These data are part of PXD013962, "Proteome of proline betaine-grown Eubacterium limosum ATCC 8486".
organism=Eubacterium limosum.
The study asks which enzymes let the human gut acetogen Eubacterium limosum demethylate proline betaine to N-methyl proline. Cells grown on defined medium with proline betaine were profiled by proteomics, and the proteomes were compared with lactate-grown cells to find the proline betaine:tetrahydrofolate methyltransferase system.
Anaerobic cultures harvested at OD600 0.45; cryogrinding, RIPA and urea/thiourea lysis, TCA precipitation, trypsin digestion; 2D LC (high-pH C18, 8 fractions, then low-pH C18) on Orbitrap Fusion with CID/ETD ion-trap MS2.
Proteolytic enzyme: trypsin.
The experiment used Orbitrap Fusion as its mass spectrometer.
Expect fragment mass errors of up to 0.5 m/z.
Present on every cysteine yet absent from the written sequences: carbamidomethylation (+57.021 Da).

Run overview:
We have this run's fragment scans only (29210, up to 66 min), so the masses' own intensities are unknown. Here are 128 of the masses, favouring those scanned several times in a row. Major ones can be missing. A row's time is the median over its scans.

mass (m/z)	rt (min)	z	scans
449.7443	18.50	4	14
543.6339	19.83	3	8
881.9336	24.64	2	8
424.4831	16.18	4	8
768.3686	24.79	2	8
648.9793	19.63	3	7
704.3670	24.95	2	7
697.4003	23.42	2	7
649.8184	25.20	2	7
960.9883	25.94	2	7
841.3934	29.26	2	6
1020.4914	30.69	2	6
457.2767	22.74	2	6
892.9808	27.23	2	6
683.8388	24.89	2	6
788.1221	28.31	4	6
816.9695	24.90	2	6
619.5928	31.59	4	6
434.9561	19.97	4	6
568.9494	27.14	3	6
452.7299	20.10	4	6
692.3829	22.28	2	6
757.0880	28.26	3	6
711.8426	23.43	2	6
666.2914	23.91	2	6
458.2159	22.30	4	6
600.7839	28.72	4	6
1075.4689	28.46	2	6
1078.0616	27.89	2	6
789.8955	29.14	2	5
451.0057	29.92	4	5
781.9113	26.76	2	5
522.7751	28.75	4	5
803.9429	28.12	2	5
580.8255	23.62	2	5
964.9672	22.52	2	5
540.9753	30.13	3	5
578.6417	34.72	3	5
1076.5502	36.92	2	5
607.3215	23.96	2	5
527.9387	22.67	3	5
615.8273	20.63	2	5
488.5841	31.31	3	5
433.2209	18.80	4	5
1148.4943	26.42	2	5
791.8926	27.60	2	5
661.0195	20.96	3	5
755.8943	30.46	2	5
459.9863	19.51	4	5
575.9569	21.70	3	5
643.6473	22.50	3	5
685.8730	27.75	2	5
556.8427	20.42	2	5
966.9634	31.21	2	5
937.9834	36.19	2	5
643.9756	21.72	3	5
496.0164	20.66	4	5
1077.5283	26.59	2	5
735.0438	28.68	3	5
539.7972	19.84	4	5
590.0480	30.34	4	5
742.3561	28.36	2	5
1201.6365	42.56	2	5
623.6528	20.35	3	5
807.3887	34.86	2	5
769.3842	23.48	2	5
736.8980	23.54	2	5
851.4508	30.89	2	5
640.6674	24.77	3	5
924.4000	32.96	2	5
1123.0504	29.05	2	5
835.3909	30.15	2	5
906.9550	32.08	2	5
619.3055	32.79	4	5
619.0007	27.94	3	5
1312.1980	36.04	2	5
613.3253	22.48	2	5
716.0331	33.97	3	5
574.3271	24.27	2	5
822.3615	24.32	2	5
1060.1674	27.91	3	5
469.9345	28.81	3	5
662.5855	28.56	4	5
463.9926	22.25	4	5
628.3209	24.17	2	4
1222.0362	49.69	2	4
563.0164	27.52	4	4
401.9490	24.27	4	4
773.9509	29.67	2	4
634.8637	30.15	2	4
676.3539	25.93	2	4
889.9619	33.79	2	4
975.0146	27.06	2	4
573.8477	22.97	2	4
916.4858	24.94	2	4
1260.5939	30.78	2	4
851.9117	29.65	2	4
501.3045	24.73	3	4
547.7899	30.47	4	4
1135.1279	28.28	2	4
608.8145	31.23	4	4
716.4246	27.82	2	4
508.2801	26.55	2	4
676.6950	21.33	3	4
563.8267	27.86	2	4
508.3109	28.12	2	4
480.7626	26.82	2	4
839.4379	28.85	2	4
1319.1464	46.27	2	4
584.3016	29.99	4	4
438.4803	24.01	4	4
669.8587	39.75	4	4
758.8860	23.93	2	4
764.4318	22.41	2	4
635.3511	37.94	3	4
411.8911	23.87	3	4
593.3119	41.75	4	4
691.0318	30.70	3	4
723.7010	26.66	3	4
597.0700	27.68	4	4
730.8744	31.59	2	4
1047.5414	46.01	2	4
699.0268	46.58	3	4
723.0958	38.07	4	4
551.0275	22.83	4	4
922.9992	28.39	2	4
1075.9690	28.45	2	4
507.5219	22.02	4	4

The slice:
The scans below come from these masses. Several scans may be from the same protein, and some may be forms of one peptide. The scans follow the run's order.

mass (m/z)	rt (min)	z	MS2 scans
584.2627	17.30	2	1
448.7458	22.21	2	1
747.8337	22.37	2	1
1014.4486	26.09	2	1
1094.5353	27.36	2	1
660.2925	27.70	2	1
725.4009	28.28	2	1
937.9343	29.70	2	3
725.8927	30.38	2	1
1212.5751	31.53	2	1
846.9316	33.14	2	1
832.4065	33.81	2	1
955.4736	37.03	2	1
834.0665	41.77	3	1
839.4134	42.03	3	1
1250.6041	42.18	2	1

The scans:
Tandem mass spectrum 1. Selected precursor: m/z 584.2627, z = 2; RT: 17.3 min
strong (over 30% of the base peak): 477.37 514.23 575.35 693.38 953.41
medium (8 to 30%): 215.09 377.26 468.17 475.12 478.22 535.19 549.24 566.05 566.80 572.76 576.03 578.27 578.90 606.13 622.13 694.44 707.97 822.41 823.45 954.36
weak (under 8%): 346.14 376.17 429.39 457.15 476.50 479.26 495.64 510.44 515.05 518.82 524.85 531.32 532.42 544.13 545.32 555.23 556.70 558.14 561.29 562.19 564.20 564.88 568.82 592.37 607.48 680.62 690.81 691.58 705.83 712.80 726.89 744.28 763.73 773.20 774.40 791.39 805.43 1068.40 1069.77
Annotation: y3 (377.26) | y4 (478.22) | y6 (693.38) | y7 (822.41) | y8 (953.41) | y8++ (477.37) | y9 (1068.40) | y9++ (535.19) | b2 (215.09) | b3 (346.14) | b4 (475.12) | b5 (562.19) | b7 (791.39) | y7-NH3 (805.43) | y8-H2O++ (468.17) | b4-H2O (457.15) | b5-H2O (544.13) | b7-H2O (773.20) | parent-H2O++ (575.35) | parent-NH3++ (576.03) | y6 isotope (694.44) | y7 isotope (823.45) | y8 isotope (954.36)
Candidates, best first:
1) VDMESQTTEK: confident
From: Uncharacterized protein (B2M23_13860, A0AAC9W447)

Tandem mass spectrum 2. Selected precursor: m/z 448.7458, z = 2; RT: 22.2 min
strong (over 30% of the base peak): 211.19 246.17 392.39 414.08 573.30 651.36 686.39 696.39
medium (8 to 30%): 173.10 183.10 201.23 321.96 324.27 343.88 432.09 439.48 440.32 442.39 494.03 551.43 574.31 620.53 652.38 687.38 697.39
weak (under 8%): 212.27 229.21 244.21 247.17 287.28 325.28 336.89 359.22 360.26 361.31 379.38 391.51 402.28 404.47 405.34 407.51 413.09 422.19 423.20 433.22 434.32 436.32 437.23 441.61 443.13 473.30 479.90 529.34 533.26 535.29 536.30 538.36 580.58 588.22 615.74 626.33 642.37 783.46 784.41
Annotation: y2 (246.17) | y5 (573.30) | y6 (686.39) | y6++ (343.88) | y7 (783.46) | y7++ (392.39) | b2 (211.19) | b3 (324.27) | b6 (651.36) | y2-NH3 (229.21) | a2 (183.10) | y5 isotope (574.31) | b6 isotope (652.38) | y6 isotope (687.38)
Candidates, best first:
1) LPLPDDAR: confident
From: Uncharacterized protein (B2M23_13860, A0AAC9W447)

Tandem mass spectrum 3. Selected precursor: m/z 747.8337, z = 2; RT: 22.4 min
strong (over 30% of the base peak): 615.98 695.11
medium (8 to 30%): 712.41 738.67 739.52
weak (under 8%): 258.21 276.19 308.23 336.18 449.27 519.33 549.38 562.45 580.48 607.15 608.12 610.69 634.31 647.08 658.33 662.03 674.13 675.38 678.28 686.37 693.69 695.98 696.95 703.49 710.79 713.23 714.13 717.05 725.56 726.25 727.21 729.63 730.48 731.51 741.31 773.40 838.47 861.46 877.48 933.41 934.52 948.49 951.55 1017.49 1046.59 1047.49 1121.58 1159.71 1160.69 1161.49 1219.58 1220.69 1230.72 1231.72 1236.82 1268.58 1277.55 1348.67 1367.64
Annotation: y2 (276.19) | y5 (634.31) | y11 (1230.72) | y11++ (615.98) | b8 (861.46) | b11 (1219.58) | parent-H2O++ (738.67) | b11 isotope (1220.69) | y11 isotope (1231.72)
Candidates, best first:
1) YTPGQAENN(+0.98)GWTR: fairly confident
From: Uncharacterized protein (B2M23_13860, A0AAC9W447)

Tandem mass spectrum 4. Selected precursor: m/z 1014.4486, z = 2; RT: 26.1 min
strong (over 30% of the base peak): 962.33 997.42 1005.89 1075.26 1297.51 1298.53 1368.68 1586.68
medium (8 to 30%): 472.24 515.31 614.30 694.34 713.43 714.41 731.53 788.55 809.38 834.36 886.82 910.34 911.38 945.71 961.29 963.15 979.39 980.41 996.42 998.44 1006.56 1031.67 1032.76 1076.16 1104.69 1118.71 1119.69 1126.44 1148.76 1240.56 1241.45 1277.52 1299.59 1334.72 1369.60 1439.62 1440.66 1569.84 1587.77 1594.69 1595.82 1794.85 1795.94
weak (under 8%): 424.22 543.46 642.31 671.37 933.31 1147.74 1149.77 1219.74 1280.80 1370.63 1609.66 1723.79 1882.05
Annotation: y6 (694.34) | y7 (809.38) | y8 (910.34) | y9 (997.42) | y10 (1126.44) | y11 (1240.56) | y12 (1297.51) | y13 (1368.68) | y14 (1439.62) | y15 (1586.68) | y17++ (886.82) | b8 (731.53) | b9 (788.55) | b11 (1031.67) | b12 (1118.71) | b13 (1219.74) | b14 (1334.72) | b16 (1609.66) | b17 (1723.79) | b18 (1794.85) | y9-H2O (979.39) | y16-H2O++ (834.36) | b5-H2O (424.22) | b7-H2O (642.31) | b8-H2O (713.43) | parent-H2O++ (1005.89) | b8-H2O isotope (714.41) | y8 isotope (911.38) | y9 isotope (998.44) | b11 isotope (1032.76) | b12 isotope (1119.69) | y11 isotope (1241.45) | y12 isotope (1298.53) | y13 isotope (1369.60) | y15 isotope (1587.77) | b18 isotope (1795.94)
Candidates, best first:
1) GVVSVFAAGNESTDCDNASK: confident
From: Uncharacterized protein (B2M23_13860, A0AAC9W447)

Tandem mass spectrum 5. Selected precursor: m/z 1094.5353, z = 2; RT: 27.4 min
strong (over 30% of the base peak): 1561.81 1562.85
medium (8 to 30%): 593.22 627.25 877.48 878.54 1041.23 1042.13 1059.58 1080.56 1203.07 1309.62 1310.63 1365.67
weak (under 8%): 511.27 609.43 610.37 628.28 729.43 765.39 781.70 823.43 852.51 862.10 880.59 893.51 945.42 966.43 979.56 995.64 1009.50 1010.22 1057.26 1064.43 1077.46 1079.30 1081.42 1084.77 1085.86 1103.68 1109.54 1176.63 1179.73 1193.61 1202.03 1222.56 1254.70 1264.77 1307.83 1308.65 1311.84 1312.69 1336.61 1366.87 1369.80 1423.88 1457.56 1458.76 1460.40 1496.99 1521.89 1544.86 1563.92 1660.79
Annotation: y8 (765.39) | y9 (852.51) | y10 (966.43) | y11 (1080.56) | y12 (1193.61) | y13 (1264.77) | y14 (1365.67) | y16 (1561.81) | y17 (1660.79) | y20++ (1009.50) | b6 (627.25) | b8 (823.43) | b10 (995.64) | b12 (1222.56) | b13 (1336.61) | b14 (1423.88) | y12-NH3 (1176.63) | y16-NH3 (1544.86) | b5-NH3 (511.27) | b6-H2O (609.43) | b6-NH3 (610.37) | b6 isotope (628.28) | y11 isotope (1081.42) | y14 isotope (1366.87) | y16 isotope (1562.85)
Candidates, best first:
1) AVENNVPVTAINNSWGGSSSGK: confident
From: Uncharacterized protein (B2M23_13860, A0AAC9W447)

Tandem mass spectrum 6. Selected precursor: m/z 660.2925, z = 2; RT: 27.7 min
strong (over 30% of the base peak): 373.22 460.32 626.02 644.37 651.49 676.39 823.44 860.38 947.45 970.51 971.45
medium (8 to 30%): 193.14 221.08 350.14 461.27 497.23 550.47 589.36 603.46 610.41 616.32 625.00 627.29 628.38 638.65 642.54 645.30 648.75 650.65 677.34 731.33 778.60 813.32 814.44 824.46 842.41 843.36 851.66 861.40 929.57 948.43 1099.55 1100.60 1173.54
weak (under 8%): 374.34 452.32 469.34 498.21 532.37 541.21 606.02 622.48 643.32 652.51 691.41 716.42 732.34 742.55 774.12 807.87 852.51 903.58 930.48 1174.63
Annotation: y3 (373.22) | y4 (460.32) | y5 (589.36) | y6 (676.39) | y7 (823.44) | y8 (970.51) | y9 (1099.55) | y9++ (550.47) | b2 (221.08) | b3 (350.14) | b4 (497.23) | b5 (644.37) | b6 (731.33) | b7 (860.38) | b8 (947.45) | b10 (1173.54) | b7-H2O (842.41) | a2 (193.14) | a4 (469.34) | a5 (616.32) | parent-H2O++ (651.49) | y3 isotope (374.34) | y4 isotope (461.27) | b4 isotope (498.21) | b5 isotope (645.30) | y6 isotope (677.34) | b6 isotope (732.34) | y7 isotope (824.46) | b7-H2O isotope (843.36) | b7 isotope (861.40) | b8 isotope (948.43) | y8 isotope (971.45) | y9 isotope (1100.60) | b10 isotope (1174.63)
Candidates, best first:
1) GYEFFSESPEK: confident
From: Tetratricopeptide repeat protein (ELLFYP34_03863, A0A6N3GDY1)

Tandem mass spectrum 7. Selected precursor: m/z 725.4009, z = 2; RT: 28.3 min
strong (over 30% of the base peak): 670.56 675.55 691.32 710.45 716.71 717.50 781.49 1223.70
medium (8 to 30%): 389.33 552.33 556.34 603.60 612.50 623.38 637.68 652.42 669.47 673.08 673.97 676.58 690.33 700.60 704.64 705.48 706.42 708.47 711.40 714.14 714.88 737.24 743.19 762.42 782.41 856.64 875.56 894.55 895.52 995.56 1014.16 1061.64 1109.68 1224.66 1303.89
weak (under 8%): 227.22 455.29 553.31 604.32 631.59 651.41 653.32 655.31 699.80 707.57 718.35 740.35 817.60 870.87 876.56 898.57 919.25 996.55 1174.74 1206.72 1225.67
Annotation: y3 (389.33) | y4 (552.33) | y5 (623.38) | y6 (710.45) | y7 (781.49) | y8 (894.55) | y9 (995.56) | y10 (1109.68) | y11 (1223.70) | y11++ (612.50) | b2 (227.22) | b4 (455.29) | b5 (556.34) | b6 (669.47) | b7 (740.35) | b9 (898.57) | b10 (1061.64) | b11 (1174.74) | b12 (1303.89) | y11-NH3 (1206.72) | b6-H2O (651.41) | b6-NH3 (652.42) | parent-H2O++ (716.71) | y4 isotope (553.31) | b6-NH3 isotope (653.32) | y6 isotope (711.40) | y7 isotope (782.41) | y9 isotope (996.55) | y11 isotope (1224.66)
Candidates, best first:
1) IINNTLASAYLEK: confident
From: Tetratricopeptide repeat protein (ELLFYP34_03863, A0A6N3GDY1)

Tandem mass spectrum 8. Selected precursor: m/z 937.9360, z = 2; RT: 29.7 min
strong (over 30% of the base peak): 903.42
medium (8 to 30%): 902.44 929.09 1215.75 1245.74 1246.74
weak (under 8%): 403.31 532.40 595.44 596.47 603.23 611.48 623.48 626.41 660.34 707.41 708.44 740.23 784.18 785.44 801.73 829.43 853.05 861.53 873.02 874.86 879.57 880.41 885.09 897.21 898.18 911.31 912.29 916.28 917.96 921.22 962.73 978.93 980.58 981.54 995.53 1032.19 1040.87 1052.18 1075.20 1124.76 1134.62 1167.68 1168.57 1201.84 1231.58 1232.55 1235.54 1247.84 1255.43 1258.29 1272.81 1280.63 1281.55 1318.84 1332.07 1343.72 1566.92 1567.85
Annotation: y3 (403.31) | y4 (532.40) | y5 (603.23) | y7 (880.41) | y8 (981.54) | y10 (1167.68) | y11 (1280.63) | b5 (595.44) | b9 (995.53) | b12 (1343.72) | parent-H2O++ (929.09) | y10 isotope (1168.57) | y11 isotope (1281.55)
Candidates, best first:
1) NAFYVLGETNYAENNR: fairly confident
From: Uncharacterized protein (B2M23_13860, A0AAC9W447)

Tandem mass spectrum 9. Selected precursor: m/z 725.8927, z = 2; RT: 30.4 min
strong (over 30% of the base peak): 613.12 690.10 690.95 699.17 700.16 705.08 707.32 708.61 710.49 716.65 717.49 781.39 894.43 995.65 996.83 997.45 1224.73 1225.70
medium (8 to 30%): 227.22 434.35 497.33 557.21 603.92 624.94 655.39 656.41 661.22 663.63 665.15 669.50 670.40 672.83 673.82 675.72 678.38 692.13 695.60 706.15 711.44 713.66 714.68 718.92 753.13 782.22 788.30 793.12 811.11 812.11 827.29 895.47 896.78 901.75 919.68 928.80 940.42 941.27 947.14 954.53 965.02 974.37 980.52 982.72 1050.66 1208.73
Compared with scan 7, this peptide measures about 0.98 Da heavier. Shared peaks include that scan's b2, y6, y7, y8 and y9.
Annotation: y6 (710.49) | y7 (781.39) | y8 (894.43) | y9 (995.65) | y11 (1224.73) | y11++ (613.12) | y12++ (669.50) | b2 (227.22) | parent-H2O++ (716.65) | y6 isotope (711.44) | y7 isotope (782.22) | y8 isotope (895.47) | y11 isotope (1225.70)
Candidates, best first:
1) IINN(+0.98)TLASAYLEK: tentative
2) IIN(+0.98)NTLASAYLEK: doubtful
From: Tetratricopeptide repeat protein (ELLFYP34_03863, A0A6N3GDY1)

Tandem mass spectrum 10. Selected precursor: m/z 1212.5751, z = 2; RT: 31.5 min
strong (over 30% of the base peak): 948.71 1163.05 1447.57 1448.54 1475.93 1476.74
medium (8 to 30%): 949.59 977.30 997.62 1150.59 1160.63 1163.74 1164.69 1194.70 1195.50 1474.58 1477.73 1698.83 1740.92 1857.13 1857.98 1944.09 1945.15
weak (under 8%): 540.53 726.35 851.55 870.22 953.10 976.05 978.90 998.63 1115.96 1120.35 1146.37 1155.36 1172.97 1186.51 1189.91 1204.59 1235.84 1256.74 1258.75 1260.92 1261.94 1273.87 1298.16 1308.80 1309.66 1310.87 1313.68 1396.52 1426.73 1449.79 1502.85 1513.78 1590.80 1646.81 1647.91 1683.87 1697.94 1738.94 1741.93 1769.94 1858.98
Annotation: y4 (540.53) | y6 (726.35) | y9 (997.62) | y10 (1160.63) | y11 (1273.87) | y13 (1502.85) | y15 (1646.81) | y17 (1857.13) | y18 (1944.09) | y21++ (1155.36) | b11 (1150.59) | b13 (1426.73) | b14 (1513.78) | b16 (1697.94) | y11-NH3 (1256.74) | a17 (1740.92) | y9 isotope (998.63) | y15 isotope (1647.91) | y18 isotope (1945.15)
Candidates, best first:
1) NHEVSPIGSNDLYSALADTYEK isolated at M+1: fairly confident
From: Tetratricopeptide repeat protein (ELLFYP34_03863, A0A6N3GDY1)

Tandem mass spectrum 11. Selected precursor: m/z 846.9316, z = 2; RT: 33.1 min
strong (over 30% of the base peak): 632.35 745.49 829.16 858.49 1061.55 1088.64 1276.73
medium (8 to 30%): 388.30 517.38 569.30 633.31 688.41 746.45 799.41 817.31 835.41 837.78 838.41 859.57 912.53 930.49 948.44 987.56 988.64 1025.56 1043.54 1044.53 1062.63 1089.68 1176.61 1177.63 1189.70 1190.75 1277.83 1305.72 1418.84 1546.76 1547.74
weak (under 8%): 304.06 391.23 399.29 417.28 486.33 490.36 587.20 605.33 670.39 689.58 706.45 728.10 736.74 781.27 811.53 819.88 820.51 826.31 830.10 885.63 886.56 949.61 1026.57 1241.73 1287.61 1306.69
Annotation: y3 (388.30) | y4 (517.38) | y5 (632.35) | y6 (745.49) | y7 (858.49) | y8 (987.56) | y9 (1088.64) | y10 (1189.70) | y11 (1276.73) | b3 (304.06) | b4 (417.28) | b6 (605.33) | b7 (706.45) | b8 (835.41) | b9 (948.44) | b10 (1061.55) | b11 (1176.61) | b12 (1305.72) | b13 (1418.84) | b14 (1546.76) | b4-H2O (399.29) | b5-H2O (486.33) | b6-H2O (587.20) | b7-H2O (688.41) | b8-H2O (817.31) | b9-H2O (930.49) | b10-H2O (1043.54) | b12-H2O (1287.61) | parent-H2O++ (837.78) | y5 isotope (633.31) | b7-H2O isotope (689.58) | y6 isotope (746.45) | y7 isotope (859.57) | b9 isotope (949.61) | y8 isotope (988.64) | b10-H2O isotope (1044.53) | b10 isotope (1062.63) | y9 isotope (1089.68) | b11 isotope (1177.63) | y10 isotope (1190.75) | y11 isotope (1277.83) | b12 isotope (1306.69) | b14 isotope (1547.74)
Candidates, best first:
1) SDTLSTTELIDELQK: confident
From: Uncharacterized protein (B2M23_13860, A0AAC9W447)

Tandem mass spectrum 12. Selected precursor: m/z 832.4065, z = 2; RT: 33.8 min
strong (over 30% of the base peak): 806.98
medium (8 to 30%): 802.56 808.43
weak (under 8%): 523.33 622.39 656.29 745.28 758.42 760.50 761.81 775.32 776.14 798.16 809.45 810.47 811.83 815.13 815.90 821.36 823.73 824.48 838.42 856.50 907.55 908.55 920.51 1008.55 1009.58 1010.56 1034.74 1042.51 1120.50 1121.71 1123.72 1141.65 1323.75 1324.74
Annotation: y4 (523.33) | y5 (622.39) | y6 (808.43) | y7 (907.55) | y8 (1008.55) | b8 (856.50) | b9 (1042.51) | b10 (1141.65) | y6 isotope (809.45) | y7 isotope (908.55) | y8 isotope (1009.58)
Candidates, best first:
1) NPESDLTVWVNYAR: confident
From: Tetratricopeptide repeat protein (ELLFYP34_03863, A0A6N3GDY1)

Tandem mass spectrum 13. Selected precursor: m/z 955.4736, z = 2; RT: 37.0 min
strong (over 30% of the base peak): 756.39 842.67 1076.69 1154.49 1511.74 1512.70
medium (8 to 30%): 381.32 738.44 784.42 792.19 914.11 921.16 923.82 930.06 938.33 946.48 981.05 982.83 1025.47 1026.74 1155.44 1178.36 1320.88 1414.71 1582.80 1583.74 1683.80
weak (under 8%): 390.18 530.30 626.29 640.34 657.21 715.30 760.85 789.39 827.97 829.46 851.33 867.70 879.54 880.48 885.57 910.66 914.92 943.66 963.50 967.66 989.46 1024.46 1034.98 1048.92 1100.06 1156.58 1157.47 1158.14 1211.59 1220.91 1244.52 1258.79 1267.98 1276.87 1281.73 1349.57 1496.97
Annotation: y4 (390.18) | y9 (1025.47) | y10 (1154.49) | y12 (1414.71) | y13 (1511.74) | y14 (1582.80) | y14++ (792.19) | y15 (1683.80) | y15++ (842.67) | b8 (885.57) | b4-H2O (381.32) | b7-H2O (738.44) | b11-H2O (1258.79) | b7 or y13++ (756.39) | parent-H2O++ (946.48) | y10 isotope (1155.44) | y13 isotope (1512.70) | y14 isotope (1583.74)
Candidates, best first:
1) LITAPFLEDFEDETAAK: confident
From: Uncharacterized protein (B2M23_13860, A0AAC9W447)

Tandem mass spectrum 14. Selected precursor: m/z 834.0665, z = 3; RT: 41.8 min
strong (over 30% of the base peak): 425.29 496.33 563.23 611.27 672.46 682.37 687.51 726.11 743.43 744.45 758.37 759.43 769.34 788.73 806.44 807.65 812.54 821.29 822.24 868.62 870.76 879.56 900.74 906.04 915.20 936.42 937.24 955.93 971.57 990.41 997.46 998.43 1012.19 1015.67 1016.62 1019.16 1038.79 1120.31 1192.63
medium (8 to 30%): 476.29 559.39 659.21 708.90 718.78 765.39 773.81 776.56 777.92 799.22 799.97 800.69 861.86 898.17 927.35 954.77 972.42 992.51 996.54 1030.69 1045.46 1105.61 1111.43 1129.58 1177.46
Annotation: y3 (425.29) | y4 (496.33) | y5 (611.27) | y6 (682.37) | y7 (769.34) | y17++ (879.56) | y18++ (915.20) | b6 (559.39) | b7 (672.46) | b8 (743.43) | b15++ (708.90) | b16++ (765.39) | b22++ (1038.79) | b23++ (1120.31) | y19++ or y9 (971.57) | b8 isotope (744.45)
Candidates, best first:
1) SAESALLAGAETLMALDSSAN(+0.98)AYSR: fairly confident
From: Uncharacterized protein (B2M23_13860, A0AAC9W447)

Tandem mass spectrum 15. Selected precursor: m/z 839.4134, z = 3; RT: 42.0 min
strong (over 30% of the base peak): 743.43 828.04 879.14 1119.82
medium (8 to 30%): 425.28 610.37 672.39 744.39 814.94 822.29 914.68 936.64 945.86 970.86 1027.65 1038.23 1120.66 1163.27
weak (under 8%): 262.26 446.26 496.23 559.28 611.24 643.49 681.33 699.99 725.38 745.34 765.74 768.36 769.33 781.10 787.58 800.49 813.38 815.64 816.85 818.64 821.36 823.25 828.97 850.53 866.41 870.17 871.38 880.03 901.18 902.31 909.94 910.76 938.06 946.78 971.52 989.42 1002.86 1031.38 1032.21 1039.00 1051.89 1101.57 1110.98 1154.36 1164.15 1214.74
Annotation: y2 (262.26) | y3 (425.28) | y4 (496.23) | y5 (610.37) | y7 (768.36) | b5 (446.26) | b6 (559.28) | b7 (672.39) | b8 (743.43) | b9 (800.49) | b12 (1101.57) | b8-H2O (725.38) | y5 isotope (611.24) | b8 isotope (744.39) | y7 isotope (769.33)
Candidates, best first:
1) SAESALLAGAETLM(+15.99)ALDSSANAYSR isolated at M+1: fairly confident
From: Uncharacterized protein (B2M23_13860, A0AAC9W447)

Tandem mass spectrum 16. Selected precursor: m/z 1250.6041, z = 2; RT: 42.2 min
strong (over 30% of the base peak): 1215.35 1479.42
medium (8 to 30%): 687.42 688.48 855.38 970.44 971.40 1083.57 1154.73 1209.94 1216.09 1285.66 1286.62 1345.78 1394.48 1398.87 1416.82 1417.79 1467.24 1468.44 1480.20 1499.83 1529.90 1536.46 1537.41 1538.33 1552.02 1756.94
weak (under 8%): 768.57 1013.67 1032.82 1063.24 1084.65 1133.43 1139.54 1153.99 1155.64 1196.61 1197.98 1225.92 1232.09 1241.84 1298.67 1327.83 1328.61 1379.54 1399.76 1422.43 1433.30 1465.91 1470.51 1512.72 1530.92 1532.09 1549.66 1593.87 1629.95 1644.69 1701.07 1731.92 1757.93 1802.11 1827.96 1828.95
Annotation: y7 (768.57) | y8 (855.38) | y9 (970.44) | y10 (1083.57) | y11 (1154.73) | y12 (1285.66) | y13 (1398.87) | y14 (1499.83) | y17 (1756.94) | y18 (1827.96) | y21++ (1063.24) | b14 (1345.78) | b15 (1416.82) | b16 (1529.90) | b18 (1731.92) | b14-H2O (1327.83) | y9 isotope (971.40) | y11 isotope (1155.64) | y12 isotope (1286.62) | y13 isotope (1399.76) | b15 isotope (1417.79) | b16 isotope (1530.92) | y17 isotope (1757.93) | y18 isotope (1828.95)
Candidates, best first:
1) SAESALLAGAETLMALDSSANAYSR isolated at M+1: confident
From: Uncharacterized protein (B2M23_13860, A0AAC9W447)

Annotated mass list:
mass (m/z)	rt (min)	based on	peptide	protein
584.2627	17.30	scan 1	VDMESQTTEK	Uncharacterized protein (A0AAC9W447)
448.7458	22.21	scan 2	LPLPDDAR	Uncharacterized protein (A0AAC9W447)
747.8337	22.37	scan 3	YTPGQAENN(+0.98)GWTR	Uncharacterized protein (A0AAC9W447)
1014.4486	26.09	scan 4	GVVSVFAAGNESTDCDNASK	Uncharacterized protein (A0AAC9W447)
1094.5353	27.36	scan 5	AVENNVPVTAINNSWGGSSSGK	Uncharacterized protein (A0AAC9W447)
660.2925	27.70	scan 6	GYEFFSESPEK	Tetratricopeptide repeat protein (A0A6N3GDY1)
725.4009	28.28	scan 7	IINNTLASAYLEK	Tetratricopeptide repeat protein (A0A6N3GDY1)
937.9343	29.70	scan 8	NAFYVLGETNYAENNR	Uncharacterized protein (A0AAC9W447)
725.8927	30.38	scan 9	IINN(+0.98)TLASAYLEK (site uncertain)	Tetratricopeptide repeat protein (A0A6N3GDY1)
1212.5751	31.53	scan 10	NHEVSPIGSNDLYSALADTYEK isolated at M+1	Tetratricopeptide repeat protein (A0A6N3GDY1)
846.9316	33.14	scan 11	SDTLSTTELIDELQK	Uncharacterized protein (A0AAC9W447)
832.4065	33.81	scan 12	NPESDLTVWVNYAR	Tetratricopeptide repeat protein (A0A6N3GDY1)
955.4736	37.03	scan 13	LITAPFLEDFEDETAAK	Uncharacterized protein (A0AAC9W447)
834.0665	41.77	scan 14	SAESALLAGAETLMALDSSAN(+0.98)AYSR	Uncharacterized protein (A0AAC9W447)
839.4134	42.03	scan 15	SAESALLAGAETLM(+15.99)ALDSSANAYSR isolated at M+1	Uncharacterized protein (A0AAC9W447)
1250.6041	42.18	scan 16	SAESALLAGAETLMALDSSANAYSR isolated at M+1	Uncharacterized protein (A0AAC9W447)

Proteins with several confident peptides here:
- Scans 1, 2, 3, 4, 5, 8, 11, 13, 14, 15 and 16: 9 peptides of Uncharacterized protein (B2M23_13860, A0AAC9W447). These scans cover residues 57-81, 94-108, 282-303, 316-335, 393-409, 711-718, 750-762, 850-859 and 984-999 of its 1073 residues.
- Scans 6, 7, 9, 10 and 12: 4 peptides of Tetratricopeptide repeat protein (ELLFYP34_03863, A0A6N3GDY1). These scans cover residues 18-28, 107-119, 135-148 and 176-197 of its 230 residues.